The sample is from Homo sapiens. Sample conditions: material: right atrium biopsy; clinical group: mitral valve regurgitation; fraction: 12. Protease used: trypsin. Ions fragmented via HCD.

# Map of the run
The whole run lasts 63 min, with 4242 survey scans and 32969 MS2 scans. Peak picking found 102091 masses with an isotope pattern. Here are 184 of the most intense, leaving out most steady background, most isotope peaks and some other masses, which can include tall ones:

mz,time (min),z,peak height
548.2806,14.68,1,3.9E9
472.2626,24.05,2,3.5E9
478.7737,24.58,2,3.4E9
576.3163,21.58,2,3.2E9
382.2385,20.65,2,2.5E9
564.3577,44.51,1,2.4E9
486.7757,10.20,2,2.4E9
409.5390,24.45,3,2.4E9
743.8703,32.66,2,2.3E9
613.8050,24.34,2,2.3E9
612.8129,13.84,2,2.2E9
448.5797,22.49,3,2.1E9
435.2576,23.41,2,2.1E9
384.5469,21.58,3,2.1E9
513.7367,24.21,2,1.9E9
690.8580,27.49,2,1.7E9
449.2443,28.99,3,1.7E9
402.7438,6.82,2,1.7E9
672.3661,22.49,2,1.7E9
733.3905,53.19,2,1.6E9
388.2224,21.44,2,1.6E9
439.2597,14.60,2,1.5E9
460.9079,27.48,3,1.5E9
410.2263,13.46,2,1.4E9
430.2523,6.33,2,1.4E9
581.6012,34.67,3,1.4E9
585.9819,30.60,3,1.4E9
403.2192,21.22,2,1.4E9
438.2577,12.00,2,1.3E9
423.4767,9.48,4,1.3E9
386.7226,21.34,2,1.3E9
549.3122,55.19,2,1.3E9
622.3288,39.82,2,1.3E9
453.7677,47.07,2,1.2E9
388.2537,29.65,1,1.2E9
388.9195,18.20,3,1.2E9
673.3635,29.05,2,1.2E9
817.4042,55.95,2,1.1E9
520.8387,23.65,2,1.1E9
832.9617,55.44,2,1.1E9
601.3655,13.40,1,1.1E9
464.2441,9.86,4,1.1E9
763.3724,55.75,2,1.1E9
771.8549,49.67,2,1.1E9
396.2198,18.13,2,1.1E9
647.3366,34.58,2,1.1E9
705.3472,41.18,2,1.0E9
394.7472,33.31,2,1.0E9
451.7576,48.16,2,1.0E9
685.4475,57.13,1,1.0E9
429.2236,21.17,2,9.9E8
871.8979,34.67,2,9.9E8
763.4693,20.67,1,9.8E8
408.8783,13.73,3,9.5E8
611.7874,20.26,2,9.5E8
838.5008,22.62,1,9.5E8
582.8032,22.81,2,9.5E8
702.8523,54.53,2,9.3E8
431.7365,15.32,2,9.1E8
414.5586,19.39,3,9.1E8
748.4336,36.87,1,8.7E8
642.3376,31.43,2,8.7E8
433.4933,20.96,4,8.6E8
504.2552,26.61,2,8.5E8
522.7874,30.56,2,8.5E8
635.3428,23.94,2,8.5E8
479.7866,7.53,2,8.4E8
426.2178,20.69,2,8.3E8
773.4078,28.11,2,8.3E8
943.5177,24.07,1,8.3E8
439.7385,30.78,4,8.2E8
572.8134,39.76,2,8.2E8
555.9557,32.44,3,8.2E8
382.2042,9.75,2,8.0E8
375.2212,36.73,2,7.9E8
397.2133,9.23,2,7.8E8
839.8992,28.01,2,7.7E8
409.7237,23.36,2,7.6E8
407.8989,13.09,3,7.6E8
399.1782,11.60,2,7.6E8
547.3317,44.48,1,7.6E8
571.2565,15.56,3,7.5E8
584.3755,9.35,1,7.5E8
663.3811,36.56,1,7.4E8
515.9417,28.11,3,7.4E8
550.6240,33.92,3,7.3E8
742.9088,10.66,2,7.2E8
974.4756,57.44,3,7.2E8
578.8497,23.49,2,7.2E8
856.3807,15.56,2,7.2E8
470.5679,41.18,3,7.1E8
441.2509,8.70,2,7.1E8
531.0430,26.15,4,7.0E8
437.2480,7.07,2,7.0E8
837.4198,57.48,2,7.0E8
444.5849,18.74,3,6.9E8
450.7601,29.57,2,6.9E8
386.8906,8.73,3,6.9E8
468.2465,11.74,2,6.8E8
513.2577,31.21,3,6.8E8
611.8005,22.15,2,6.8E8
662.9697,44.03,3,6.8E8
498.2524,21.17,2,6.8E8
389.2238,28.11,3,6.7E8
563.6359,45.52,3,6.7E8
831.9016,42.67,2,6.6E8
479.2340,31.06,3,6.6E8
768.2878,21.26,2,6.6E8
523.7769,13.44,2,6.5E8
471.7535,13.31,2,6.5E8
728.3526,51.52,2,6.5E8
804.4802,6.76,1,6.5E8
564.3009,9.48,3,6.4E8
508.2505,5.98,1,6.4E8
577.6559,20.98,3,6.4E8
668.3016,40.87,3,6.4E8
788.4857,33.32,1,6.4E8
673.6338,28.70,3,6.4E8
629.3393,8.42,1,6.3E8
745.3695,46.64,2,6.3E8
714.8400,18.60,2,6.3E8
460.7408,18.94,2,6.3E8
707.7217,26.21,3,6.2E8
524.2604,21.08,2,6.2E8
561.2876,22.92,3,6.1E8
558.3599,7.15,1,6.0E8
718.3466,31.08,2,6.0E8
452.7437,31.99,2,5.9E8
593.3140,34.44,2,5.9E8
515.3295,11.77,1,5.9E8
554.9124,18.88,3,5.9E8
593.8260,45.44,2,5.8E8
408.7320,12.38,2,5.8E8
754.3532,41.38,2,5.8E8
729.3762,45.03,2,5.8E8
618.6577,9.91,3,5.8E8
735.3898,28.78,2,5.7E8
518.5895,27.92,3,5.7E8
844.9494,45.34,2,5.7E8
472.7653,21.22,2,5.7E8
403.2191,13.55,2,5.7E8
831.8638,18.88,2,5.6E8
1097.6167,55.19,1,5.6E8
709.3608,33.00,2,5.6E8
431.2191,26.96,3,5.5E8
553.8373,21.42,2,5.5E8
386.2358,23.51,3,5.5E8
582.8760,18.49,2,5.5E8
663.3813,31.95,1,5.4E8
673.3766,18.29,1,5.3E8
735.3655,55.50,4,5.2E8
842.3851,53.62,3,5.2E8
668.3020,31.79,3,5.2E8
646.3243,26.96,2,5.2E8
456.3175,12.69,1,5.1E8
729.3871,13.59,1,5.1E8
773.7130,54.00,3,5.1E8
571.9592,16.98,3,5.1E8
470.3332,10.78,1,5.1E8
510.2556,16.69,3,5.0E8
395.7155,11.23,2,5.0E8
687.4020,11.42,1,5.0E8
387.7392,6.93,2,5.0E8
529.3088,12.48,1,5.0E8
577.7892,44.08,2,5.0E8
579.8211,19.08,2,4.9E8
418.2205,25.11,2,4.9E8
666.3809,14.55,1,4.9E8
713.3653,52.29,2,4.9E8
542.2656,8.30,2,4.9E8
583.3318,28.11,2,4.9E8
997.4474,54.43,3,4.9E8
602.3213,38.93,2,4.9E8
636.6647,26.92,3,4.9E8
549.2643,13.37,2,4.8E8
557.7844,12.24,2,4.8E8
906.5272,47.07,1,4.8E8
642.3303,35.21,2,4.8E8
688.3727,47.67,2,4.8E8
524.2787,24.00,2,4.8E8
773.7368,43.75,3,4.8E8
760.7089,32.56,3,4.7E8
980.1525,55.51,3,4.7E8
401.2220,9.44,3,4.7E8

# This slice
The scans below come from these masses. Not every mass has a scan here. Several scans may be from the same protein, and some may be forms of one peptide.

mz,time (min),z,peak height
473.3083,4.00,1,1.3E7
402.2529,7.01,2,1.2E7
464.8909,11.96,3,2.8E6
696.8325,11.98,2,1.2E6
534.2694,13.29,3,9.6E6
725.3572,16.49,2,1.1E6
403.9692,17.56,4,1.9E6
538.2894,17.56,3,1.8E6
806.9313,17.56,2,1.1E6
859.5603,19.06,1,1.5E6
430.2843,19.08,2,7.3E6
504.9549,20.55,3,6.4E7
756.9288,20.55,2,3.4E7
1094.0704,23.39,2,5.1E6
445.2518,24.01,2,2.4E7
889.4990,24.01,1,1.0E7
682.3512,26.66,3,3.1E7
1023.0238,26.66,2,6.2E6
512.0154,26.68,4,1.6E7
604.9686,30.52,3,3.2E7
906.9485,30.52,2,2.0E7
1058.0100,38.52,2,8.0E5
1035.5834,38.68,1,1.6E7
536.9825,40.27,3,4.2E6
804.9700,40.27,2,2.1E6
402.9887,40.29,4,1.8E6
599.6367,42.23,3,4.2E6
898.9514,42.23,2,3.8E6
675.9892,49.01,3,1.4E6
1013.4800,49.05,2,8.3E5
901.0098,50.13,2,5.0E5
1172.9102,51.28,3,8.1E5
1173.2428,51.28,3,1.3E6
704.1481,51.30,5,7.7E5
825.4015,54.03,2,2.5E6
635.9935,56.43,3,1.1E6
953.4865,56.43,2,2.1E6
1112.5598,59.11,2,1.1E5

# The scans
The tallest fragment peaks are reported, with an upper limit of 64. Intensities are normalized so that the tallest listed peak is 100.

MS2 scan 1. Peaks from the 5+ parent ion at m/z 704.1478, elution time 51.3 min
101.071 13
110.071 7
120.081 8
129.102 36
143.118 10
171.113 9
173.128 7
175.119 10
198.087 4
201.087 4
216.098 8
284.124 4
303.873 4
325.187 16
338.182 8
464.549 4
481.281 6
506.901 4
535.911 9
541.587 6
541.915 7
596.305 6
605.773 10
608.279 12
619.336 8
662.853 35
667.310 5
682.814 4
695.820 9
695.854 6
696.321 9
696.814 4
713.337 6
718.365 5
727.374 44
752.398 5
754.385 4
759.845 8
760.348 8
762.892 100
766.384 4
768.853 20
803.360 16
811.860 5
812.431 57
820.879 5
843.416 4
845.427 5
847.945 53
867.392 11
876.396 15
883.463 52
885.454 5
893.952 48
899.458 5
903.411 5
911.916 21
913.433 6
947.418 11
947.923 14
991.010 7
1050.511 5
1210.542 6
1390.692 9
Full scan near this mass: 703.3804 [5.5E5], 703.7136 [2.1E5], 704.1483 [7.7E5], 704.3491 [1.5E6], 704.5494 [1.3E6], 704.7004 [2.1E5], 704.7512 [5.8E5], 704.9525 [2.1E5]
Best candidate: TVHQNSVFHC(cam)PTQSQAAVAESFEREQLLFR
Reliability: 99%
Source protein: Kynurenine--oxoglutarate transaminase 1 (KYAT1, Q16773)
Peaks accounted for:
| m/z | ion |
|---|---|
| 175.119 | y1 |
| 481.281 | y7(2+) |
| 619.336 | y9(2+) |
| 662.853 | y10(2+) |
| 727.374 | y11(2+) |
| 762.892 | y12(2+) |
| 812.431 | y13(2+) |
| 847.945 | y14(2+) |
| 883.463 | y15(2+) |
| 991.010 | y17(2+) |
| 338.182 | b3 |
| 667.310 | b6 |
| 766.384 | b7 |
| 1050.511 | b9 |
| 1210.542 | b10 |
| 605.773 | b10(2+) |
| 768.853 | b13(2+) |
| 541.915 | b14(3+) |
| 876.396 | b15(2+) |
| 911.916 | b16(2+) |
| 608.279 | b16(3+) |
| 718.365 | y11-H2O(2+) |
| 754.385 | y12-NH3(2+) |
| 695.820 | b12-H2O(2+) |
| 759.845 | b13-H2O(2+) |
| 803.360 | b14-H2O(2+) |
| 867.392 | b15-H2O(2+) |
| 903.411 | b16-NH3(2+) |
| 173.128 | a2 |
| 143.118 | internal AV-CO |
| 171.113 | internal AV |
| 198.087 | internal QS-H2O |
| 201.087 | internal AE |
| 216.098 | internal QS |
| 101.071 | Q immonium |
| 110.071 | H immonium |
| 120.081 | F immonium |
| 696.321 | b12-H2O(2+) iso1 |
| 760.348 | b13-H2O(2+) iso1 |

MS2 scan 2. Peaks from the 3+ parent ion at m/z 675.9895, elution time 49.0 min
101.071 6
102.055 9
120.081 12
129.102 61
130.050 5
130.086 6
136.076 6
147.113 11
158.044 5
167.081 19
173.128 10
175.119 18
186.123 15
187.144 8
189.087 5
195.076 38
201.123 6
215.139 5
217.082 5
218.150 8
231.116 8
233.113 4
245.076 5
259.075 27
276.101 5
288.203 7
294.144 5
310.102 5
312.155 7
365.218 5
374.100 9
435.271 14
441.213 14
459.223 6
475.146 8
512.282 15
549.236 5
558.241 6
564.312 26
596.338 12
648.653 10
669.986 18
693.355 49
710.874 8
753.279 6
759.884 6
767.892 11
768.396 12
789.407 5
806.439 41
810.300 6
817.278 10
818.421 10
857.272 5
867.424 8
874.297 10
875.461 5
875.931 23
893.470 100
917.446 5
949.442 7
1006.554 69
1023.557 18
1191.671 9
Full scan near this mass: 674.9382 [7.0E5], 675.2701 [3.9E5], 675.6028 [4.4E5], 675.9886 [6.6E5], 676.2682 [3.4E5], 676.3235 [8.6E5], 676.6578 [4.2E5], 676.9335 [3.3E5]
Best candidate: QM(ox)DTNNDGKLSLEEFIR
Reliability: 99%
Source protein: Hippocalcin-like protein 1 (HPCAL1, P37235) (or a close relative)
Peaks accounted for:
| m/z | ion |
|---|---|
| 175.119 | y1 |
| 288.203 | y2 |
| 435.271 | y3 |
| 564.312 | y4 |
| 693.355 | y5 |
| 806.439 | y6 |
| 893.470 | y7 |
| 1006.554 | y8 |
| 1191.671 | y10 |
| 596.338 | y10(2+) |
| 710.874 | y12(2+) |
| 767.892 | y13(2+) |
| 818.421 | y14(2+) |
| 875.931 | y15(2+) |
| 949.442 | y16(2+) |
| 276.101 | b2 |
| 789.407 | y6-NH3 |
| 875.461 | y7-H2O |
| 867.424 | y15-NH3(2+) |
| 917.446 | y16-CH4SO(2+) |
| 259.075 | b2-NH3 |
| 374.100 | b3-NH3 |
| 475.146 | b4-NH3 |
| 817.278 | b7-H2O |
| 874.297 | b8-H2O |
| 558.241 | b10-H2O(2+) |
| 101.071 | a1 |
| 669.986 | prec-H2O(3+) |
| 173.128 | internal LS-CO |
| 186.123 | internal GK |
| 189.087 | internal DT-CO |
| 201.123 | internal LS |
| 217.082 | internal DT |
| 102.055 | E immonium |
| 120.081 | F immonium |
| 768.396 | y13(2+) iso1 |

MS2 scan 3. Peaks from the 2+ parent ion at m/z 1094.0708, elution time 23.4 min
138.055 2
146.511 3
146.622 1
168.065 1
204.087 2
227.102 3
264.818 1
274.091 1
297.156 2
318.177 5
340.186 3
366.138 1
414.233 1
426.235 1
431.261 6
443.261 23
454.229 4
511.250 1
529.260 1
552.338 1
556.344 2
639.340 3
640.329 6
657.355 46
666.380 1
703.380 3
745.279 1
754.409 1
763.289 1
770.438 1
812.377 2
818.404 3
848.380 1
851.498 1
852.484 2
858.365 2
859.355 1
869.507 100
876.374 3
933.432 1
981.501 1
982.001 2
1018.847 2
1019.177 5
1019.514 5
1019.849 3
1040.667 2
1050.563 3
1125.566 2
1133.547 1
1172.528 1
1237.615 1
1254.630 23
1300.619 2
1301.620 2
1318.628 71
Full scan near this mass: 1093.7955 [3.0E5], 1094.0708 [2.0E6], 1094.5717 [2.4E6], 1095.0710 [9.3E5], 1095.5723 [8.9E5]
Best candidate: unidentified

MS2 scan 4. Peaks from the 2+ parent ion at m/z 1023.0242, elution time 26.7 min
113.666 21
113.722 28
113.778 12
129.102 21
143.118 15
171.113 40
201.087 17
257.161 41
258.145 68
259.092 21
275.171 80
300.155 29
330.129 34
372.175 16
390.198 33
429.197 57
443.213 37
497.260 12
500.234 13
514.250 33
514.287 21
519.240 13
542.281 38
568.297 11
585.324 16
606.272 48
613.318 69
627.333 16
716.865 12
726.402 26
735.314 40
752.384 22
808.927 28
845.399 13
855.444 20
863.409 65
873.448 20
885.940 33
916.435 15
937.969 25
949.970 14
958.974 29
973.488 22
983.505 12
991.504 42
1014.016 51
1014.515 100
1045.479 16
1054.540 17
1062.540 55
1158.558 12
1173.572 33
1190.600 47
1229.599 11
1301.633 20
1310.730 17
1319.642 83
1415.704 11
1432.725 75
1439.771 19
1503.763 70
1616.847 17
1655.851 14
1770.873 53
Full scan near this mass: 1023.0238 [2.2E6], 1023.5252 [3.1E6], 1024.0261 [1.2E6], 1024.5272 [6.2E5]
Best candidate: VAEELALEQAKKESEDQK
Reliability: 99%
Source protein: MICOS complex subunit MIC19 (CHCHD3, Q9NX63)
Peaks accounted for:
| m/z | ion |
|---|---|
| 275.171 | y2 |
| 390.198 | y3 |
| 519.240 | y4 |
| 606.272 | y5 |
| 735.314 | y6 |
| 863.409 | y7 |
| 991.504 | y8 |
| 1062.540 | y9 |
| 1190.600 | y10 |
| 1319.642 | y11 |
| 1432.725 | y12 |
| 716.865 | y12(2+) |
| 1503.763 | y13 |
| 752.384 | y13(2+) |
| 1616.847 | y14 |
| 808.927 | y14(2+) |
| 873.448 | y15(2+) |
| 937.969 | y16(2+) |
| 973.488 | y17(2+) |
| 171.113 | b2 |
| 300.155 | b3 |
| 429.197 | b4 |
| 542.281 | b5 |
| 613.318 | b6 |
| 726.402 | b7 |
| 855.444 | b8 |
| 983.505 | b9 |
| 1054.540 | b10 |
| 1310.730 | b12 |
| 1439.771 | b13 |
| 1655.851 | b15 |
| 1770.873 | b16 |
| 885.940 | b16(2+) |
| 949.970 | b17(2+) |
| 129.102 | y1-H2O |
| 257.161 | y2-H2O |
| 258.145 | y2-NH3 |
| 845.399 | y7-H2O |
| 1173.572 | y10-NH3 |
| 1301.633 | y11-H2O |
| 1415.704 | y12-NH3 |
| 143.118 | a2 |
| 514.287 | a5 |
| 585.324 | a6 |
| 1014.016 | prec-H2O(2+) |
| 1014.515 | prec-NH3(2+) |
| 201.087 | internal AE |
| 259.092 | internal EE |
| 330.129 | internal AEE |
| 372.175 | internal EEL |
| 443.213 | internal AEEL |

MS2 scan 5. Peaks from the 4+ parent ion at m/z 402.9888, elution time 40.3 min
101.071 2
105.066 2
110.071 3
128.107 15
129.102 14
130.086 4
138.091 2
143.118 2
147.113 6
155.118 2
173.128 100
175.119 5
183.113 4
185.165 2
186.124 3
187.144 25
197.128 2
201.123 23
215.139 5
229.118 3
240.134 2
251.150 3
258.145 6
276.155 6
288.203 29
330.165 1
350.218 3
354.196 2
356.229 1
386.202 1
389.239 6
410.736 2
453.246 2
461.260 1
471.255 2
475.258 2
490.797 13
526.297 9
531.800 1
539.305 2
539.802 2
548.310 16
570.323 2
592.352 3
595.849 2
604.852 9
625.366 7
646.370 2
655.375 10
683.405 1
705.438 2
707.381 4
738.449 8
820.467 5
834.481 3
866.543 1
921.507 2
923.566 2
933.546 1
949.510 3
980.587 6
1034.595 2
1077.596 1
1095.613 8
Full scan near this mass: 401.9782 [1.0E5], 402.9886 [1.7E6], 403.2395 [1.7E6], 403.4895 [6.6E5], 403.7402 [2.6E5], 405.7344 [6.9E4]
Best candidate: SIVTLDGGKLVHLQ(deam)K
Reliability: 99%
Source protein: Fatty acid-binding protein, heart (FABP3, P05413)
Peaks accounted for:
| m/z | ion |
|---|---|
| 147.113 | y1 |
| 276.155 | y2 |
| 389.239 | y3 |
| 526.297 | y4 |
| 625.366 | y5 |
| 738.449 | y6 |
| 866.543 | y7 |
| 923.566 | y8 |
| 980.587 | y9 |
| 490.797 | y9(2+) |
| 1095.613 | y10 |
| 548.310 | y10(2+) |
| 604.852 | y11(2+) |
| 655.375 | y12(2+) |
| 201.123 | b2 |
| 129.102 | y1-H2O |
| 130.086 | y1-NH3 |
| 258.145 | y2-H2O |
| 1077.596 | y10-H2O |
| 539.305 | y10-H2O(2+) |
| 539.802 | y10-NH3(2+) |
| 595.849 | y11-H2O(2+) |
| 646.370 | y12-H2O(2+) |
| 183.113 | b2-H2O |
| 173.128 | a2 |
| 186.124 | internal GK |
| 187.144 | internal TL-CO |
| 197.128 | internal TL-H2O |
| 215.139 | internal TL |
| 229.118 | internal LD |
| 251.150 | internal HL |
| 330.165 | internal TLD |
| 350.218 | internal LVH |
| 356.229 | internal GGKL |
| 110.071 | H immonium |

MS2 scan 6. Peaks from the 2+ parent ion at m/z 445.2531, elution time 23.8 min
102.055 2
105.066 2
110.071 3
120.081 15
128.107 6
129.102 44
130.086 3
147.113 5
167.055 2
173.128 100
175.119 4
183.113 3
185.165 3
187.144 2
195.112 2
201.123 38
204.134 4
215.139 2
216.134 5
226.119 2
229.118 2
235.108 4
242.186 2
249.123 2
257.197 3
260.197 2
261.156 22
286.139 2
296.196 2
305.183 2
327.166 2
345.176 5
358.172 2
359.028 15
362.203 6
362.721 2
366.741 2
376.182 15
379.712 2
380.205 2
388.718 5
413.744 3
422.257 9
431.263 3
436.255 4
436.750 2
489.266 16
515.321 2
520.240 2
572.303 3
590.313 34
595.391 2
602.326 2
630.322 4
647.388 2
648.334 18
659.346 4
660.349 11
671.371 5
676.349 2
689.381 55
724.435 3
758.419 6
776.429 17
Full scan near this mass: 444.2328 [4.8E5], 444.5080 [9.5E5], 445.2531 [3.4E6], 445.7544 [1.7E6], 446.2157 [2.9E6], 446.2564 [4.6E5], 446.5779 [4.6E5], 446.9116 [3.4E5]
Against scan 5, this peptide measures about 719.43 Da lighter. Recurring here: scan 5's b2 and y1. Moved by the same mass: scan 5's y8 to 204.134 (y2 here), y9 to 261.156 (y3 here), y10 to 376.182 (y4 here).
Best candidate: SIVTLDGGK
Reliability: 99%
Source protein: Fatty acid-binding protein, heart (FABP3, P05413)
Peaks accounted for:
| m/z | ion |
|---|---|
| 147.113 | y1 |
| 204.134 | y2 |
| 261.156 | y3 |
| 376.182 | y4 |
| 489.266 | y5 |
| 590.313 | y6 |
| 689.381 | y7 |
| 201.123 | b2 |
| 129.102 | y1-H2O |
| 130.086 | y1-NH3 |
| 358.172 | y4-H2O |
| 572.303 | y6-H2O |
| 671.371 | y7-H2O |
| 183.113 | b2-H2O |
| 173.128 | a2 |
| 187.144 | internal TL-CO |
| 215.139 | internal TL |
| 229.118 | internal LD |
| 286.139 | internal LDG |

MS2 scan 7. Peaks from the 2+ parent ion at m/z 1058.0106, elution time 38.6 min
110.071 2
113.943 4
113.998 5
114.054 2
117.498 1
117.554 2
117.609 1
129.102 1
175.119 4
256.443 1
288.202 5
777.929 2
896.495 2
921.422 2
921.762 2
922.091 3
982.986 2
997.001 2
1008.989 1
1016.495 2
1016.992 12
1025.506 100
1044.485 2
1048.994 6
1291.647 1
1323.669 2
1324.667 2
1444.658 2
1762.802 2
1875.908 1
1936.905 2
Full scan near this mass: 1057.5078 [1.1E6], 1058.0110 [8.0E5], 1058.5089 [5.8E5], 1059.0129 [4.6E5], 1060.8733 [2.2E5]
Best candidate: RM(ox)QEVYNFNAINNSEIR via the M+1 peak
Reliability: 60%
Source protein: Leukotriene A-4 hydrolase (LTA4H, P09960), if the peptide is right
Peaks accounted for:
| m/z | ion |
|---|---|
| 175.119 | y1 |
| 288.202 | y2 |
| 1291.647 | y11 |
| 1875.908 | b16-CH4SO |
| 1025.506 | prec-CH4SO(2+) |
| 1048.994 | prec-NH3(2+) |

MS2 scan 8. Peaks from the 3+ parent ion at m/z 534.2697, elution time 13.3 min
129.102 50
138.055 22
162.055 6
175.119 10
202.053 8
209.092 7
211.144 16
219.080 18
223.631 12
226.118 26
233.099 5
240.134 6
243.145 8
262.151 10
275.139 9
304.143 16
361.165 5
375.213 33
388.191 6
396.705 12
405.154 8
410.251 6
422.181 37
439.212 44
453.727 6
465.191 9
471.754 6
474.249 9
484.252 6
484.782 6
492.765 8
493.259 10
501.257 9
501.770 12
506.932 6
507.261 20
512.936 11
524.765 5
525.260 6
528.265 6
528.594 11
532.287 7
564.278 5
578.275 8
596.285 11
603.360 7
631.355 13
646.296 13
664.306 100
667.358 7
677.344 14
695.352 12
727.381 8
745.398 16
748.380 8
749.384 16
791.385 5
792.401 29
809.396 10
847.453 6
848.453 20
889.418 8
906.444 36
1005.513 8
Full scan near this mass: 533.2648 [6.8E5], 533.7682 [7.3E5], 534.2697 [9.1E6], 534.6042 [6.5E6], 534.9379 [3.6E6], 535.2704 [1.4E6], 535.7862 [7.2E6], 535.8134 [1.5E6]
Best candidate: RM(diox)YIVNKEIC(cam)SR
Reliability: 85%
Source protein: Microfibrillar-associated protein 5 (MFAP5, Q13361)
Peaks accounted for:
| m/z | ion |
|---|---|
| 175.119 | y1 |
| 262.151 | y2 |
| 422.181 | y3 |
| 664.306 | y5 |
| 792.401 | y6 |
| 396.705 | y6(2+) |
| 906.444 | y7 |
| 453.727 | y7(2+) |
| 1005.513 | y8 |
| 596.285 | b4 |
| 695.352 | b5 |
| 809.396 | b6 |
| 405.154 | y3-NH3 |
| 646.296 | y5-H2O |
| 388.191 | y6-NH3(2+) |
| 889.418 | y7-NH3 |
| 465.191 | b3-H2O |
| 233.099 | b3-H2O(2+) |
| 578.275 | b4-H2O |
| 677.344 | b5-H2O |
| 791.385 | b6-H2O |
| 524.765 | b8-H2O(2+) |
| 525.260 | b8-NH3(2+) |
| 667.358 | a5 |
| 528.265 | prec-H2O(3+) |
| 528.594 | prec-NH3(3+) |
| 243.145 | internal NK |

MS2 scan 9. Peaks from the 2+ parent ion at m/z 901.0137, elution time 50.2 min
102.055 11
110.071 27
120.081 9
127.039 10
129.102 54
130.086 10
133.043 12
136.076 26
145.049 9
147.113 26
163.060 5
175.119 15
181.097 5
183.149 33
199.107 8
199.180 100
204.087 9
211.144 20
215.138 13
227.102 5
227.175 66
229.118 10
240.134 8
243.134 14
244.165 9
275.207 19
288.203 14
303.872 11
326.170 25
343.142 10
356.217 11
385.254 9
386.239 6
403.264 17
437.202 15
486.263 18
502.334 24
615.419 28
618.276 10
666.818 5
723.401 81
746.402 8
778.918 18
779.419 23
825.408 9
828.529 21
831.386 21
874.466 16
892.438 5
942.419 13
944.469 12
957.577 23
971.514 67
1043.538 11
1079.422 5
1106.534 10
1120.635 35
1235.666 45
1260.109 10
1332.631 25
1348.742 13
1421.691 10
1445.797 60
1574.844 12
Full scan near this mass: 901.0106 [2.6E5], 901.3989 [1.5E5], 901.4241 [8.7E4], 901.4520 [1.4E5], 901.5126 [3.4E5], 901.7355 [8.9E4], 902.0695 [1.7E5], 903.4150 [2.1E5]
Best candidate: LIEPLDYENVIVQKK
Reliability: 90%
Source protein: Dedicator of cytokinesis protein 9 (DOCK9, Q9BZ29)
Peaks accounted for:
| m/z | ion |
|---|---|
| 147.113 | y1 |
| 275.207 | y2 |
| 403.264 | y3 |
| 502.334 | y4 |
| 615.419 | y5 |
| 828.529 | y7 |
| 957.577 | y8 |
| 1120.635 | y9 |
| 1235.666 | y10 |
| 1348.742 | y11 |
| 1445.797 | y12 |
| 723.401 | y12(2+) |
| 1574.844 | y13 |
| 227.175 | b2 |
| 356.217 | b3 |
| 129.102 | y1-H2O |
| 130.086 | y1-NH3 |
| 385.254 | y3-H2O |
| 386.239 | y3-NH3 |
| 778.918 | y13-H2O(2+) |
| 199.180 | a2 |
| 183.149 | internal PL-CO |
| 199.107 | internal EP-CO |
| 211.144 | internal PL |
| 215.138 | internal IE-CO |
| 227.102 | internal EP |
| 229.118 | internal LD |
| 243.134 | internal IE |
| 326.170 | internal PLD |
| 618.276 | internal PLDYE |
| 102.055 | E immonium |
| 136.076 | Y immonium |
| 779.419 | y13-H2O(2+) iso1 |

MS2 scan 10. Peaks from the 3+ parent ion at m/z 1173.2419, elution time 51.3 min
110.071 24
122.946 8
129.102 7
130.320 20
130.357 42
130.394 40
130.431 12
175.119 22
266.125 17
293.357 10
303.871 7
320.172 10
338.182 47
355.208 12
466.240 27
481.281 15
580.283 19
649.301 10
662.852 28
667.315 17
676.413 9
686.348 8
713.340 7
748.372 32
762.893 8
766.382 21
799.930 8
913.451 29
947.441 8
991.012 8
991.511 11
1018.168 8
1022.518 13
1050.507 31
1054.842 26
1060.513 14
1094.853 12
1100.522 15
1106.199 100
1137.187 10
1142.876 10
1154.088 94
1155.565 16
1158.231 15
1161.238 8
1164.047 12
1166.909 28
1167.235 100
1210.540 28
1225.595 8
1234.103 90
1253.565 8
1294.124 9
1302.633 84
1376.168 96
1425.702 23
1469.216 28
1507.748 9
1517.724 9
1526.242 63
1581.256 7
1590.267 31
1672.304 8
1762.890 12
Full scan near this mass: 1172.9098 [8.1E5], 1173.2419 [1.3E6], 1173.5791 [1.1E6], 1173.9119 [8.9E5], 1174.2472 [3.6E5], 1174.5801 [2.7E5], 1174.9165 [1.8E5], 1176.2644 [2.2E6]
Best candidate: TVHQNSVFHC(cam)PTQSQAAVAESFEREQLLFR via the M+1 peak
Reliability: 99%
Source protein: Kynurenine--oxoglutarate transaminase 1 (KYAT1, Q16773)
Peaks accounted for:
| m/z | ion |
|---|---|
| 175.119 | y1 |
| 676.413 | y5 |
| 481.281 | y7(2+) |
| 662.852 | y10(2+) |
| 762.893 | y12(2+) |
| 991.012 | y17(2+) |
| 1154.088 | y20(2+) |
| 1234.103 | y21(2+) |
| 1302.633 | y22(2+) |
| 1376.168 | y23(2+) |
| 1425.702 | y24(2+) |
| 1469.216 | y25(2+) |
| 1526.242 | y26(2+) |
| 1590.267 | y27(2+) |
| 1060.513 | y27(3+) |
| 1106.199 | y28(3+) |
| 338.182 | b3 |
| 466.240 | b4 |
| 580.283 | b5 |
| 667.315 | b6 |
| 766.382 | b7 |
| 913.451 | b8 |
| 1050.507 | b9 |
| 1210.540 | b10 |
| 947.441 | b17(2+) |
| 1507.748 | y12-NH3 |
| 1225.595 | y21-NH3(2+) |
| 1294.124 | y22-NH3(2+) |
| 1517.724 | y26-NH3(2+) |
| 1581.256 | y27-H2O(2+) |
| 320.172 | b3-H2O |
| 649.301 | b6-H2O |
| 748.372 | b7-H2O |
| 1022.518 | a9 |
| 1166.909 | prec-H2O(3+) |
| 1167.235 | prec-NH3(3+) |
| 266.125 | internal HQ |
| 110.071 | H immonium |
| 991.511 | y17(2+) iso1 |

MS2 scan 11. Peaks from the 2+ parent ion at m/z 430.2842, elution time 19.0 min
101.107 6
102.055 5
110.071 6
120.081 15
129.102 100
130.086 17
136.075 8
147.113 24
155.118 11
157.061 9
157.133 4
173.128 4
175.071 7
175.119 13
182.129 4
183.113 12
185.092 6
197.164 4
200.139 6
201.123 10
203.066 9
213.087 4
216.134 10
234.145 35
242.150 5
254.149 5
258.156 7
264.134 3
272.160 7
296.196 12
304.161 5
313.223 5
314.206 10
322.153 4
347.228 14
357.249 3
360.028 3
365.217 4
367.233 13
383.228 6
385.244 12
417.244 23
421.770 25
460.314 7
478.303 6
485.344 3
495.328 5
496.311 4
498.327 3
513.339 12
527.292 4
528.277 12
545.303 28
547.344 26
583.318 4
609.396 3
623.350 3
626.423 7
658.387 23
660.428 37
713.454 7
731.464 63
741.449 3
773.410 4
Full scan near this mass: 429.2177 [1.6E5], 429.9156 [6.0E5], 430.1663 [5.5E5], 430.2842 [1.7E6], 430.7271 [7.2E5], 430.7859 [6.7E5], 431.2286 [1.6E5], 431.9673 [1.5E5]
Best candidate: KAISLLSK
Reliability: 99%
Source protein: Damage-control phosphatase ARMT1 (ARMT1, Q9H993)
Peaks accounted for:
| m/z | ion |
|---|---|
| 147.113 | y1 |
| 234.145 | y2 |
| 347.228 | y3 |
| 460.314 | y4 |
| 547.344 | y5 |
| 660.428 | y6 |
| 731.464 | y7 |
| 200.139 | b2 |
| 313.223 | b3 |
| 513.339 | b5 |
| 626.423 | b6 |
| 713.454 | b7 |
| 129.102 | y1-H2O |
| 130.086 | y1-NH3 |
| 216.134 | y2-H2O |
| 182.129 | b2-H2O |
| 183.113 | b2-NH3 |
| 296.196 | b3-NH3 |
| 383.228 | b4-NH3 |
| 495.328 | b5-H2O |
| 496.311 | b5-NH3 |
| 609.396 | b6-NH3 |
| 101.107 | a1 |
| 485.344 | a5 |
| 421.770 | prec-NH3(2+) |
| 173.128 | internal IS-CO |
| 201.123 | internal IS |
| 254.149 | internal AIS-H2O |
| 272.160 | internal AIS |
| 314.206 | internal ISL |
| 385.244 | internal AISL |

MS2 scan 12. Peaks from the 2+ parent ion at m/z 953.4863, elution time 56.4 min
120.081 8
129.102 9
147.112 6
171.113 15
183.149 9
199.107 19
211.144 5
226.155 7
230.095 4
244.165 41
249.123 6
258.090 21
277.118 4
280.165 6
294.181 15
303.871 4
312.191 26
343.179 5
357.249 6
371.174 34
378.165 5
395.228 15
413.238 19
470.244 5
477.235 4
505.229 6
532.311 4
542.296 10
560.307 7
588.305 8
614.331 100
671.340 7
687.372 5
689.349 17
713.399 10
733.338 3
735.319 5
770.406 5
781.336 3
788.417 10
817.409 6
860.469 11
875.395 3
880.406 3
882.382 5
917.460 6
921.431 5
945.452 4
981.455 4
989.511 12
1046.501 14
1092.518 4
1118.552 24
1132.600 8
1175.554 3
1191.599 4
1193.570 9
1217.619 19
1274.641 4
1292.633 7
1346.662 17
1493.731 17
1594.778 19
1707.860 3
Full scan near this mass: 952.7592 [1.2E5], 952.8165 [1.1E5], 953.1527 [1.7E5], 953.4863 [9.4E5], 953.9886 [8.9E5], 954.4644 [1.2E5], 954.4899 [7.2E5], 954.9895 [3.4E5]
Best candidate: TPITFEVEEFVPC(cam)IPK
Reliability: 98%
Source protein: Dedicator of cytokinesis protein 9 (DOCK9, Q9BZ29)
Peaks accounted for:
| m/z | ion |
|---|---|
| 147.112 | y1 |
| 244.165 | y2 |
| 357.249 | y3 |
| 614.331 | y5 |
| 713.399 | y6 |
| 860.469 | y7 |
| 989.511 | y8 |
| 1118.552 | y9 |
| 1217.619 | y10 |
| 1346.662 | y11 |
| 1493.731 | y12 |
| 1594.778 | y13 |
| 1707.860 | y14 |
| 199.107 | b2 |
| 312.191 | b3 |
| 413.238 | b4 |
| 560.307 | b5 |
| 689.349 | b6 |
| 788.417 | b7 |
| 917.460 | b8 |
| 1046.501 | b9 |
| 1193.570 | b10 |
| 1292.633 | b11 |
| 129.102 | y1-H2O |
| 226.155 | y2-H2O |
| 294.181 | b3-H2O |
| 395.228 | b4-H2O |
| 542.296 | b5-H2O |
| 671.340 | b6-H2O |
| 770.406 | b7-H2O |
| 1175.554 | b10-H2O |
| 171.113 | a2 |
| 532.311 | a5 |
| 183.149 | internal PI-CO |
| 211.144 | internal PI |
| 230.095 | internal PC(cam)-CO |
| 249.123 | internal TF |
| 258.090 | internal PC(cam) |
| 277.118 | internal FE |
| 371.174 | internal PC(cam)I |
| 378.165 | internal TFE |
| 470.244 | internal VPC(cam)I |
| 477.235 | internal TFEV |
| 505.229 | internal FEVE |
| 588.305 | internal PITFE |
| 687.372 | internal PITFEV |
| 120.081 | F immonium |

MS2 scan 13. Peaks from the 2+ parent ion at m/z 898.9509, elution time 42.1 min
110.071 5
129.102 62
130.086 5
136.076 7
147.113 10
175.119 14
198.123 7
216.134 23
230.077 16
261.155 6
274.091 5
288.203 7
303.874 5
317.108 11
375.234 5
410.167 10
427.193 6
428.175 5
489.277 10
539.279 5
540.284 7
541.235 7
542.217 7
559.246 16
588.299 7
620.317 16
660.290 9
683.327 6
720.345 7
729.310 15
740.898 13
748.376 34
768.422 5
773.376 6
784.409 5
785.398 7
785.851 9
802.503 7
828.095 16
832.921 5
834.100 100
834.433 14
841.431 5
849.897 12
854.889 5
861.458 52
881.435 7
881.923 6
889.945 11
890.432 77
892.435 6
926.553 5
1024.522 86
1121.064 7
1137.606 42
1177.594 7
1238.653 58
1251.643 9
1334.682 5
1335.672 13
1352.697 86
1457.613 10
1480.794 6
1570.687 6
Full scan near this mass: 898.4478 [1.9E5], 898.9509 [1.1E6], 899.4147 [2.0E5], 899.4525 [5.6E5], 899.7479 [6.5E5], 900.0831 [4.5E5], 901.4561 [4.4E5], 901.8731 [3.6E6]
Best candidate: DNSKNTLYLQMNSLR
Reliability: 99%
Source protein: Immunoglobulin heavy variable 3-53 (IGHV3-53, P01767) (or a close relative)
Peaks accounted for:
| m/z | ion |
|---|---|
| 175.119 | y1 |
| 288.203 | y2 |
| 375.234 | y3 |
| 489.277 | y4 |
| 620.317 | y5 |
| 748.376 | y6 |
| 861.458 | y7 |
| 1024.522 | y8 |
| 1137.606 | y9 |
| 1238.653 | y10 |
| 1352.697 | y11 |
| 1480.794 | y12 |
| 740.898 | y12(2+) |
| 784.409 | y13(2+) |
| 841.431 | y14(2+) |
| 230.077 | b2 |
| 317.108 | b3 |
| 559.246 | b5 |
| 660.290 | b6 |
| 773.376 | b7 |
| 1334.682 | y11-H2O |
| 1335.672 | y11-NH3 |
| 832.921 | y14-NH3(2+) |
| 427.193 | b4-H2O |
| 428.175 | b4-NH3 |
| 541.235 | b5-H2O |
| 542.217 | b5-NH3 |
| 889.945 | prec-H2O(2+) |
| 890.432 | prec-NH3(2+) |
| 198.123 | internal SK-H2O |
| 216.134 | internal SK |
| 136.076 | Y immonium |

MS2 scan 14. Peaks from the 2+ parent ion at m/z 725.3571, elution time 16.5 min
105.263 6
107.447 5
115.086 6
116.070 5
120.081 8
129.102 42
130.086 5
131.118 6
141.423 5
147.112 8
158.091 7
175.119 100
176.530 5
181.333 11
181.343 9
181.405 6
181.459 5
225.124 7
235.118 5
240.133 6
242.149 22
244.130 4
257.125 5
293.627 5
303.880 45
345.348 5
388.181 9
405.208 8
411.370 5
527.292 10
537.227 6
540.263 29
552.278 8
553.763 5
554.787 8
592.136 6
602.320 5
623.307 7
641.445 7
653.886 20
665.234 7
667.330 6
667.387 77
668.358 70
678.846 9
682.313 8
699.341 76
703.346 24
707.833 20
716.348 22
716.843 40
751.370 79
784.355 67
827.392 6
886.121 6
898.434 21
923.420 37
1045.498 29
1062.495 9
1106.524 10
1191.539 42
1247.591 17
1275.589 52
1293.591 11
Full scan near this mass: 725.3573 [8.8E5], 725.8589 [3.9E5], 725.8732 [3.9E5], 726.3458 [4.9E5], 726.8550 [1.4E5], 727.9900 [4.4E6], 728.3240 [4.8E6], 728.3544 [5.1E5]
Best candidate: IQERGDQAFTER
Reliability: 99%
Source protein: MAP kinase-activated protein kinase 3 (MAPKAPK3, Q16644)
Peaks accounted for:
| m/z | ion |
|---|---|
| 175.119 | y1 |
| 405.208 | y3 |
| 552.278 | y4 |
| 623.307 | y5 |
| 751.370 | y6 |
| 923.420 | y8 |
| 540.263 | y9(2+) |
| 242.149 | b2 |
| 527.292 | b4 |
| 699.341 | b6 |
| 827.392 | b7 |
| 898.434 | b8 |
| 1045.498 | b9 |
| 1275.589 | b11 |
| 158.091 | y1-NH3 |
| 388.181 | y3-NH3 |
| 1062.495 | y9-NH3 |
| 1191.539 | y10-NH3 |
| 225.124 | b2-NH3 |
| 682.313 | b6-NH3 |
| 1247.591 | a11 |
| 716.348 | prec-H2O(2+) |
| 716.843 | prec-NH3(2+) |
| 120.081 | F immonium |

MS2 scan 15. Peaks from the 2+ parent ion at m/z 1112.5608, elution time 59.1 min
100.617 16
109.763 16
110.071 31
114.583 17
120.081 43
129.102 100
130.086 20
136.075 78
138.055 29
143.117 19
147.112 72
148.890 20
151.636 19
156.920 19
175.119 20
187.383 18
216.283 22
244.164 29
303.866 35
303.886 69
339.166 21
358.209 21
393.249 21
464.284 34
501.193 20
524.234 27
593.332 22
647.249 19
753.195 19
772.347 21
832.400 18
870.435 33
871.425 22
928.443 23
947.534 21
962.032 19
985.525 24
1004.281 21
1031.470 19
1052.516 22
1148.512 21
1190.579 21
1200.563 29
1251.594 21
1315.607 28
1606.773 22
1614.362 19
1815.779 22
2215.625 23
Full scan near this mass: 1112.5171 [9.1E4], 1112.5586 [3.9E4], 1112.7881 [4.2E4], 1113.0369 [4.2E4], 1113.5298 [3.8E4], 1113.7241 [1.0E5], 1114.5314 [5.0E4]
Best candidate: unknown

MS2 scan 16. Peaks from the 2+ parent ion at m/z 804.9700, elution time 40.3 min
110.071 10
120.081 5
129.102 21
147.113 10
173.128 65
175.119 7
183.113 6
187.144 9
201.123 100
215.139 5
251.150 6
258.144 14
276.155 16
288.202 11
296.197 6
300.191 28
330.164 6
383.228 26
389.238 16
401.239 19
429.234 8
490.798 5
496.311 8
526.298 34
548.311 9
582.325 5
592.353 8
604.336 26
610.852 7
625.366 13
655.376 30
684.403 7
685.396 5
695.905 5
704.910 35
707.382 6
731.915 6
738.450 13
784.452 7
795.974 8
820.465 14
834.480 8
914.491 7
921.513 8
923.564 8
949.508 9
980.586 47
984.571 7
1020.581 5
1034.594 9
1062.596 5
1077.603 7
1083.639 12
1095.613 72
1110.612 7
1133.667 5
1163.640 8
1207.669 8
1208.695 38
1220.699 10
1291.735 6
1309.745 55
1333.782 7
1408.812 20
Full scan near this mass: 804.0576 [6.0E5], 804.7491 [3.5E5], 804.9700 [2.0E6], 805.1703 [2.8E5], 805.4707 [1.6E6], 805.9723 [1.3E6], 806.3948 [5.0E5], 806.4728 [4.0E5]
Same neutral mass as scan 5, at another charge and at about the same time. Shared peaks include scan 5's y5, y6, y8, y9, y9(2+), y10, y10(2+) and y12(2+).
Best candidate: SIVTLDGGKLVHLQ(deam)K
Reliability: 99%
Source protein: Fatty acid-binding protein, heart (FABP3, P05413)
Peaks accounted for:
| m/z | ion |
|---|---|
| 147.113 | y1 |
| 276.155 | y2 |
| 389.238 | y3 |
| 526.298 | y4 |
| 625.366 | y5 |
| 738.450 | y6 |
| 923.564 | y8 |
| 980.586 | y9 |
| 490.798 | y9(2+) |
| 1095.613 | y10 |
| 548.311 | y10(2+) |
| 1208.695 | y11 |
| 1309.745 | y12 |
| 655.376 | y12(2+) |
| 1408.812 | y13 |
| 704.910 | y13(2+) |
| 201.123 | b2 |
| 300.191 | b3 |
| 401.239 | b4 |
| 984.571 | b10 |
| 1083.639 | b11 |
| 1220.699 | b12 |
| 610.852 | b12(2+) |
| 1333.782 | b13 |
| 731.915 | b14(2+) |
| 129.102 | y1-H2O |
| 258.144 | y2-H2O |
| 1077.603 | y10-H2O |
| 1291.735 | y12-H2O |
| 695.905 | y13-H2O(2+) |
| 183.113 | b2-H2O |
| 383.228 | b4-H2O |
| 496.311 | b5-H2O |
| 173.128 | a2 |
| 187.144 | internal TL-CO |
| 215.139 | internal TL |
| 251.150 | internal HL |
| 330.164 | internal TLD |
| 429.234 | internal VTLD |
| 110.071 | H immonium |

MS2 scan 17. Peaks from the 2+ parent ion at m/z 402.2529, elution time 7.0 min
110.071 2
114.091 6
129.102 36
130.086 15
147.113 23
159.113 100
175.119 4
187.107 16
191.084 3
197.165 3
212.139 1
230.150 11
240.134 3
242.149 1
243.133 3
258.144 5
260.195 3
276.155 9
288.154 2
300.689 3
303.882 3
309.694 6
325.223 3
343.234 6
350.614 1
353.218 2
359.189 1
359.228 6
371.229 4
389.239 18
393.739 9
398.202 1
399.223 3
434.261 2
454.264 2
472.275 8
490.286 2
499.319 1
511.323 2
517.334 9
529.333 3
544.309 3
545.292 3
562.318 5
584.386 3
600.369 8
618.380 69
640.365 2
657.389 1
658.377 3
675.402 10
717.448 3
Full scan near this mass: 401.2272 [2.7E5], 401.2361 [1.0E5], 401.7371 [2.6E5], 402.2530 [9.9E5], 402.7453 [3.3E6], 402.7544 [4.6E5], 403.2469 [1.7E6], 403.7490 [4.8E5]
Best candidate: KITGKEK
Reliability: 80%
Peaks accounted for:
| m/z | ion |
|---|---|
| 147.113 | y1 |
| 276.155 | y2 |
| 562.318 | y5 |
| 675.402 | y6 |
| 343.234 | b3 |
| 657.389 | b6 |
| 129.102 | y1-H2O |
| 130.086 | y1-NH3 |
| 258.144 | y2-H2O |
| 544.309 | y5-H2O |
| 545.292 | y5-NH3 |
| 658.377 | y6-NH3 |
| 325.223 | b3-H2O |
| 511.323 | b5-NH3 |
| 640.365 | b6-NH3 |
| 393.739 | prec-NH3(2+) |
Probably mixed in: SVTKLEK (2+), giving b2 187.107, b3 288.154, y3 389.239, y4 517.334, b5 529.333, y5 618.380, y6 717.448

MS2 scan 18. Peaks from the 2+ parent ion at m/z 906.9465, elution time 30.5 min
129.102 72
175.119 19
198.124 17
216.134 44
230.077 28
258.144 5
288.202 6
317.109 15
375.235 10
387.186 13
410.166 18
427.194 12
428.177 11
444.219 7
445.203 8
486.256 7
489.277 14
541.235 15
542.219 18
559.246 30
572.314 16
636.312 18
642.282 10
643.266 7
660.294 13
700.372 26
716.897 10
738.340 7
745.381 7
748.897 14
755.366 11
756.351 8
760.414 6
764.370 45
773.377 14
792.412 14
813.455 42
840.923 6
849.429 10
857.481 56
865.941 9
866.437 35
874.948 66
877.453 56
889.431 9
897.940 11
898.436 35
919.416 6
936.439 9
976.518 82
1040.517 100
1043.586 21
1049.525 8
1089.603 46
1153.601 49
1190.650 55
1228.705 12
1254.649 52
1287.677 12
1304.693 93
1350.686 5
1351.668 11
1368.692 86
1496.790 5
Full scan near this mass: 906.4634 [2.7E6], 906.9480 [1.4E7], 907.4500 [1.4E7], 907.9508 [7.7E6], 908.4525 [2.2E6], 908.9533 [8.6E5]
Compared with scan 13, this peptide measures about 15.99 Da heavier. Recurring here: that scan's b3, b5, b6, b7, y1, y2, y3 and y4. Shifted by that mass: that scan's y5 to 636.312, y6 to 764.370, y7 to 877.453, y8 to 1040.517, y9 to 1153.601.
Best candidate: DNSKNTLYLQM(ox)NSLR
Reliability: 99%
Source protein: Immunoglobulin heavy variable 3-53 (IGHV3-53, P01767) (or a close relative)
Peaks accounted for:
| m/z | ion |
|---|---|
| 175.119 | y1 |
| 288.202 | y2 |
| 375.235 | y3 |
| 489.277 | y4 |
| 636.312 | y5 |
| 764.370 | y6 |
| 877.453 | y7 |
| 1040.517 | y8 |
| 1153.601 | y9 |
| 1254.649 | y10 |
| 1368.692 | y11 |
| 1496.790 | y12 |
| 748.897 | y12(2+) |
| 792.412 | y13(2+) |
| 849.429 | y14(2+) |
| 230.077 | b2 |
| 317.109 | b3 |
| 445.203 | b4 |
| 559.246 | b5 |
| 660.294 | b6 |
| 773.377 | b7 |
| 936.439 | b8 |
| 1049.525 | b9 |
| 572.314 | y5-CH4SO |
| 700.372 | y6-CH4SO |
| 813.455 | y7-CH4SO |
| 976.518 | y8-CH4SO |
| 1089.603 | y9-CH4SO |
| 1190.650 | y10-CH4SO |
| 1304.693 | y11-CH4SO |
| 1350.686 | y11-H2O |
| 1351.668 | y11-NH3 |
| 716.897 | y12-CH4SO(2+) |
| 760.414 | y13-CH4SO(2+) |
| 840.923 | y14-NH3(2+) |
| 427.194 | b4-H2O |
| 428.177 | b4-NH3 |
| 541.235 | b5-H2O |
| 542.219 | b5-NH3 |
| 642.282 | b6-H2O |
| 643.266 | b6-NH3 |
| 755.366 | b7-H2O |
| 756.351 | b7-NH3 |
| 919.416 | b8-NH3 |
| 745.381 | a7 |
| 874.948 | prec-CH4SO(2+) |
| 897.940 | prec-H2O(2+) |
| 898.436 | prec-NH3(2+) |
| 198.124 | internal SK-H2O |
| 216.134 | internal SK |
| 444.219 | internal NSKN |

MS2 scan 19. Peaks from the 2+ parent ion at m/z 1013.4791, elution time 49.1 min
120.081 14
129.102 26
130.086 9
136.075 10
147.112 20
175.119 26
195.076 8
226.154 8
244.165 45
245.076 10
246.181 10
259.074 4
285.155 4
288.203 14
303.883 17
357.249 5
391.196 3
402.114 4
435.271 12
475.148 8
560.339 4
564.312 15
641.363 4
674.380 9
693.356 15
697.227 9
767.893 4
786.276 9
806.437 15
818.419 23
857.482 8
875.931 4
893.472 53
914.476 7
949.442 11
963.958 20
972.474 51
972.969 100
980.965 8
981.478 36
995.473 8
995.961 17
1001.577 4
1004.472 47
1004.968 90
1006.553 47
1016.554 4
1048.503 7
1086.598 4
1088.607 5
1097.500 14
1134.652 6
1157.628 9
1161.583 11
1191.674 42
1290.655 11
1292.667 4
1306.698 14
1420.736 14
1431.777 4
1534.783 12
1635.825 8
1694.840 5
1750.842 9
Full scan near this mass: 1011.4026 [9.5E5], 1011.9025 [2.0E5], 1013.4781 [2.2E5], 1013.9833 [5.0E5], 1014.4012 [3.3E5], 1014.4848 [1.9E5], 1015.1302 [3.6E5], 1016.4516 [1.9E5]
Same neutral mass as scan 2, at another charge and at about the same time. The peaks in common include that scan's y6, y7, y8, y10, y13(2+), y14(2+), y15(2+) and y16(2+).
Best candidate: QM(ox)DTNNDGKLSLEEFIR
Reliability: 99%
Source protein: Hippocalcin-like protein 1 (HPCAL1, P37235) (or a close relative)
Peaks accounted for:
| m/z | ion |
|---|---|
| 175.119 | y1 |
| 288.203 | y2 |
| 435.271 | y3 |
| 564.312 | y4 |
| 693.356 | y5 |
| 806.437 | y6 |
| 893.472 | y7 |
| 1006.553 | y8 |
| 1134.652 | y9 |
| 1191.674 | y10 |
| 1306.698 | y11 |
| 1420.736 | y12 |
| 1534.783 | y13 |
| 767.893 | y13(2+) |
| 1635.825 | y14 |
| 818.419 | y14(2+) |
| 1750.842 | y15 |
| 875.931 | y15(2+) |
| 949.442 | y16(2+) |
| 259.074 | b2-NH3 |
| 475.148 | b4-NH3 |
| 981.478 | prec-CH4SO(2+) |
| 1004.472 | prec-H2O(2+) |
| 1004.968 | prec-NH3(2+) |
| 120.081 | F immonium |

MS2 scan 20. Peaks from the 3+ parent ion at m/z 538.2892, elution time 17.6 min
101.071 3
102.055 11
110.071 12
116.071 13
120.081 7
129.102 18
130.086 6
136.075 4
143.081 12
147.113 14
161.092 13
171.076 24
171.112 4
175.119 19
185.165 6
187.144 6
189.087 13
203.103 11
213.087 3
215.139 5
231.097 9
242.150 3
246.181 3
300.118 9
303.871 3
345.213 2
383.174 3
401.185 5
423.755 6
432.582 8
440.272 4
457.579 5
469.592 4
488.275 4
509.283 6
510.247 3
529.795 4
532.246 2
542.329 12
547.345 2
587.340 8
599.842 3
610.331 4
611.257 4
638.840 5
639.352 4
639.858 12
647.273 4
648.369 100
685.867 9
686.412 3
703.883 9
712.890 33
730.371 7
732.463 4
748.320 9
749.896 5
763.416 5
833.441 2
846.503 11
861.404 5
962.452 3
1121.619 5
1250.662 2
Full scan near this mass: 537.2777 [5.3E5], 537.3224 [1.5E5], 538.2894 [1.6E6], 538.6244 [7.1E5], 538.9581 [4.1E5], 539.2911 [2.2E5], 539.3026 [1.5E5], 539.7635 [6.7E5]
Best candidate: STEPDRLQVFHKR
Reliability: 99%
Source protein: Arginyl-tRNA--protein transferase 1 (ATE1, O95260)
Peaks accounted for:
| m/z | ion |
|---|---|
| 175.119 | y1 |
| 440.272 | y3 |
| 587.340 | y4 |
| 686.412 | y5 |
| 542.329 | y8(2+) |
| 599.842 | y9(2+) |
| 648.369 | y10(2+) |
| 432.582 | y10(3+) |
| 712.890 | y11(2+) |
| 763.416 | y12(2+) |
| 189.087 | b2 |
| 639.858 | y10-NH3(2+) |
| 703.883 | y11-H2O(2+) |
| 171.076 | b2-H2O |
| 300.118 | b3-H2O |
| 161.092 | a2 |
| 203.103 | internal TE-CO |
| 213.087 | internal PD |
| 231.097 | internal TE |
| 242.150 | internal LQ |
| 610.331 | internal PDRLQ |
| 101.071 | Q immonium |
| 102.055 | E immonium |
| 110.071 | H immonium |
| 120.081 | F immonium |

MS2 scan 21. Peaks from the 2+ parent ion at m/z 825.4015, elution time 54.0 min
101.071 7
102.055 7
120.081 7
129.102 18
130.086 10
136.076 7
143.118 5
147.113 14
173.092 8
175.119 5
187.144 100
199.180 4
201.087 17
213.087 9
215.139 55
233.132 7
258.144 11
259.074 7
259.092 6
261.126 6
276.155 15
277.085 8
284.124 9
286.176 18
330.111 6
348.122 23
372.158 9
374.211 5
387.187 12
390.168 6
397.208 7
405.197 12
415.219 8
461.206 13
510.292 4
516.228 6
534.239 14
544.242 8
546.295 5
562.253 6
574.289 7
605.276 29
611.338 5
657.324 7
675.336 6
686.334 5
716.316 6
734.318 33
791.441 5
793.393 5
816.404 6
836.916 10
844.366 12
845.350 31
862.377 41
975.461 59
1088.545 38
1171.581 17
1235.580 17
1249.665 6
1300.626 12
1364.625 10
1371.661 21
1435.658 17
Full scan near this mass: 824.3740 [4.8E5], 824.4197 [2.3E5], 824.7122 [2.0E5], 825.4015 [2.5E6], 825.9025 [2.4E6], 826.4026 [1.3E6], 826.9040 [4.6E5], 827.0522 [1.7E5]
Best candidate: TLAEM(ox)LLQEAEEEK
Reliability: 99%
Source protein: Olfactomedin-like protein 1 (OLFML1, Q6UWY5)
Peaks accounted for:
| m/z | ion |
|---|---|
| 147.113 | y1 |
| 276.155 | y2 |
| 405.197 | y3 |
| 534.239 | y4 |
| 605.276 | y5 |
| 734.318 | y6 |
| 862.377 | y7 |
| 975.461 | y8 |
| 1088.545 | y9 |
| 1235.580 | y10 |
| 1364.625 | y11 |
| 1435.658 | y12 |
| 215.139 | b2 |
| 286.176 | b3 |
| 415.219 | b4 |
| 562.253 | b5 |
| 675.336 | b6 |
| 129.102 | y1-H2O |
| 130.086 | y1-NH3 |
| 258.144 | y2-H2O |
| 387.187 | y3-H2O |
| 516.228 | y4-H2O |
| 844.366 | y7-H2O |
| 845.350 | y7-NH3 |
| 1171.581 | y10-CH4SO |
| 1300.626 | y11-CH4SO |
| 1371.661 | y12-CH4SO |
| 397.208 | b4-H2O |
| 544.242 | b5-H2O |
| 611.338 | b6-CH4SO |
| 657.324 | b6-H2O |
| 187.144 | a2 |
| 173.092 | internal AE-CO |
| 201.087 | internal AE |
| 233.132 | internal M(ox)L-CO |
| 259.074 | internal EM(ox)-H2O |
| 259.092 | internal EE |
| 261.126 | internal M(ox)L |
| 277.085 | internal EM(ox) |
| 330.111 | internal AEM(ox)-H2O |
| 348.122 | internal AEM(ox) |
| 372.158 | internal EM(ox)L-H2O |
| 374.211 | internal M(ox)LL |
| 390.168 | internal EM(ox)L |
| 461.206 | internal LAEM(ox) |
| 101.071 | Q immonium |
| 102.055 | E immonium |

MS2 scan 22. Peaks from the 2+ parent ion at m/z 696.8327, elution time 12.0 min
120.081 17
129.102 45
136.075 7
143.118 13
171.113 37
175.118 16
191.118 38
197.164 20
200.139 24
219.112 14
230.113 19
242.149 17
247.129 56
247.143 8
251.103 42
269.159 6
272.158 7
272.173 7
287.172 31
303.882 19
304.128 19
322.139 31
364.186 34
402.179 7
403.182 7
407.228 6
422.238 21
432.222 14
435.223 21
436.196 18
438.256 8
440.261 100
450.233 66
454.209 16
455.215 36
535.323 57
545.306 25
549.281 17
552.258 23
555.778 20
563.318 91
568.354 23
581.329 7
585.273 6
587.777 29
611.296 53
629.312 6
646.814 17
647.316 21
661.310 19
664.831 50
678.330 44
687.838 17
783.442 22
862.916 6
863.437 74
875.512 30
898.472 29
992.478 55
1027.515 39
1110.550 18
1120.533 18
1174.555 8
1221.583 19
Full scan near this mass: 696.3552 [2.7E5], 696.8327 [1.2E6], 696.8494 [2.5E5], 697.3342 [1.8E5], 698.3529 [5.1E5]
Best candidate: AFM(ox)EDNTKPAPR
Reliability: 99%
Source protein: Olfactomedin-like protein 1 (OLFML1, Q6UWY5)
Peaks accounted for:
| m/z | ion |
|---|---|
| 175.118 | y1 |
| 272.173 | y2 |
| 440.261 | y4 |
| 568.354 | y5 |
| 783.442 | y7 |
| 898.472 | y8 |
| 1027.515 | y9 |
| 1174.555 | y10 |
| 587.777 | y10(2+) |
| 661.310 | y11(2+) |
| 219.112 | b2 |
| 1110.550 | y10-CH4SO |
| 555.778 | y10-CH4SO(2+) |
| 629.312 | y11-CH4SO(2+) |
| 191.118 | a2 |
| 664.831 | prec-CH4SO(2+) |
| 120.081 | F immonium |

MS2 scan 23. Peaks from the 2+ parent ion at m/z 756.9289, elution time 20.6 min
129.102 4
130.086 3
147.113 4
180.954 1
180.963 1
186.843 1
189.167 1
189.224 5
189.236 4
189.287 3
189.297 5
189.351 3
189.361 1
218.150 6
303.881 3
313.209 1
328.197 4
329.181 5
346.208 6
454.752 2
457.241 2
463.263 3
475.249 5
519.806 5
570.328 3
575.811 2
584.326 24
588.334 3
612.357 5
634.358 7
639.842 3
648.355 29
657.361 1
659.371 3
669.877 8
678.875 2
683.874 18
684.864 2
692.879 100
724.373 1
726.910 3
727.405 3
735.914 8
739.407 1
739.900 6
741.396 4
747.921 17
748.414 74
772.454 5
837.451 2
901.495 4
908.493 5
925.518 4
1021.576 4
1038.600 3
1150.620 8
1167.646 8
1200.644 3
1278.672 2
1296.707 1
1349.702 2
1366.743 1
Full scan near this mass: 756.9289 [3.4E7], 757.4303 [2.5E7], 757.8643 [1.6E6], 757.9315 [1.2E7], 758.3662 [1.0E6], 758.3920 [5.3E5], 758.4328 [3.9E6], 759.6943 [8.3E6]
Best candidate: RRVAEELALEQAK
Reliability: 99%
Source protein: MICOS complex subunit MIC19 (CHCHD3, Q9NX63)
Peaks accounted for:
| m/z | ion |
|---|---|
| 147.113 | y1 |
| 218.150 | y2 |
| 346.208 | y3 |
| 475.249 | y4 |
| 588.334 | y5 |
| 659.371 | y6 |
| 772.454 | y7 |
| 901.495 | y8 |
| 1200.644 | y11 |
| 678.875 | y12(2+) |
| 313.209 | b2 |
| 612.357 | b5 |
| 741.396 | b6 |
| 925.518 | b8 |
| 463.263 | b8(2+) |
| 1038.600 | b9 |
| 519.806 | b9(2+) |
| 1167.646 | b10 |
| 584.326 | b10(2+) |
| 648.355 | b11(2+) |
| 1366.743 | b12 |
| 683.874 | b12(2+) |
| 129.102 | y1-H2O |
| 130.086 | y1-NH3 |
| 328.197 | y3-H2O |
| 329.181 | y3-NH3 |
| 457.241 | y4-H2O |
| 570.328 | y5-H2O |
| 669.877 | y12-H2O(2+) |
| 724.373 | b6-NH3 |
| 837.451 | b7-NH3 |
| 908.493 | b8-NH3 |
| 454.752 | b8-NH3(2+) |
| 1021.576 | b9-NH3 |
| 1150.620 | b10-NH3 |
| 575.811 | b10-NH3(2+) |
| 1278.672 | b11-NH3 |
| 639.842 | b11-NH3(2+) |
| 747.921 | prec-H2O(2+) |
| 748.414 | prec-NH3(2+) |

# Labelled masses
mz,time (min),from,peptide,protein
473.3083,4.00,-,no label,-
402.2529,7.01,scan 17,KITGKEK (uncertain),-
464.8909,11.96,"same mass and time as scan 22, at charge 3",AFM(ox)EDNTKPAPR,OLFML1
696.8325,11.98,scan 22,AFM(ox)EDNTKPAPR,OLFML1
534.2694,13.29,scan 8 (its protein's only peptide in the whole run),RM(diox)YIVNKEIC(cam)SR,MFAP5 (rests on one peptide)
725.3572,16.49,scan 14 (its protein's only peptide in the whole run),IQERGDQAFTER,MAPKAPK3 (rests on one peptide)
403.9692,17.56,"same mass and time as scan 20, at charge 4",STEPDRLQVFHKR,ATE1
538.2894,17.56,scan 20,STEPDRLQVFHKR,ATE1
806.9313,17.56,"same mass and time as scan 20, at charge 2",STEPDRLQVFHKR,ATE1
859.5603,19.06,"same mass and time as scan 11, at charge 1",KAISLLSK,ARMT1
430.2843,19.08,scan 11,KAISLLSK,ARMT1
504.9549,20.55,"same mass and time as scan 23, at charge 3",RRVAEELALEQAK,CHCHD3
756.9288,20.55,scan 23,RRVAEELALEQAK,CHCHD3
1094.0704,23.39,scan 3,no label,-
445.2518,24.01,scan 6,SIVTLDGGK,FABP3
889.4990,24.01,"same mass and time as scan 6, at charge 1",SIVTLDGGK,FABP3
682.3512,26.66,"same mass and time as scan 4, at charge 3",VAEELALEQAKKESEDQK,CHCHD3
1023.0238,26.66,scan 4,VAEELALEQAKKESEDQK,CHCHD3
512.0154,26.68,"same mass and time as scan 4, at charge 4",VAEELALEQAKKESEDQK,CHCHD3
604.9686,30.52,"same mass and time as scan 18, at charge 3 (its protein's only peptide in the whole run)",DNSKNTLYLQM(ox)NSLR,IGHV3-53 (or a close relative) (rests on one peptide)
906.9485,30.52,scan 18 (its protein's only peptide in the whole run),DNSKNTLYLQM(ox)NSLR,IGHV3-53 (or a close relative) (rests on one peptide)
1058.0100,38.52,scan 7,RM(ox)QEVYNFNAINNSEIR via the M+1 peak (uncertain),"LTA4H, if the peptide is right"
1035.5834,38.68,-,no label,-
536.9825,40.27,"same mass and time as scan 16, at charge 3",SIVTLDGGKLVHLQ(deam)K,FABP3
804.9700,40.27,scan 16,SIVTLDGGKLVHLQ(deam)K,FABP3
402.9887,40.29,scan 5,SIVTLDGGKLVHLQ(deam)K,FABP3
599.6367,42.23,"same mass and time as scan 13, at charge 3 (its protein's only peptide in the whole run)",DNSKNTLYLQMNSLR,IGHV3-53 (or a close relative) (rests on one peptide)
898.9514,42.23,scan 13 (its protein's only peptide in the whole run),DNSKNTLYLQMNSLR,IGHV3-53 (or a close relative) (rests on one peptide)
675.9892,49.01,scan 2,QM(ox)DTNNDGKLSLEEFIR,HPCAL1 (or a close relative)
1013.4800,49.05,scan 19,QM(ox)DTNNDGKLSLEEFIR,HPCAL1 (or a close relative)
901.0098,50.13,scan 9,LIEPLDYENVIVQKK,DOCK9
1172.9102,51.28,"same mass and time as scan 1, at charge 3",TVHQNSVFHC(cam)PTQSQAAVAESFEREQLLFR,KYAT1
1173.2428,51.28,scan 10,TVHQNSVFHC(cam)PTQSQAAVAESFEREQLLFR via the M+1 peak,KYAT1
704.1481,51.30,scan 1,TVHQNSVFHC(cam)PTQSQAAVAESFEREQLLFR,KYAT1
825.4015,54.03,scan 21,TLAEM(ox)LLQEAEEEK,OLFML1
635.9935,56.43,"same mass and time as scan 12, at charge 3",TPITFEVEEFVPC(cam)IPK,DOCK9
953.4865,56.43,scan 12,TPITFEVEEFVPC(cam)IPK,DOCK9
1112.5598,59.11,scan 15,no label,-

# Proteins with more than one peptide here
- Scans 4 and 23: 2 peptides of MICOS complex subunit MIC19 (CHCHD3, Q9NX63). These scans cover residues 64-83 of its 227 residues.
- Scans 5, 6 and 16: 2 peptides of Fatty acid-binding protein, heart (FABP3, P05413). These scans cover residues 83-97 of its 133 residues.
- Scans 9 and 12: 2 peptides of Dedicator of cytokinesis protein 9 (DOCK9, Q9BZ29). These scans cover residues 48-62 and 616-631 of its 2069 residues.
- Scans 21 and 22: 2 peptides of Olfactomedin-like protein 1 (OLFML1, Q6UWY5). These scans cover residues 118-131 and 194-205 of its 402 residues.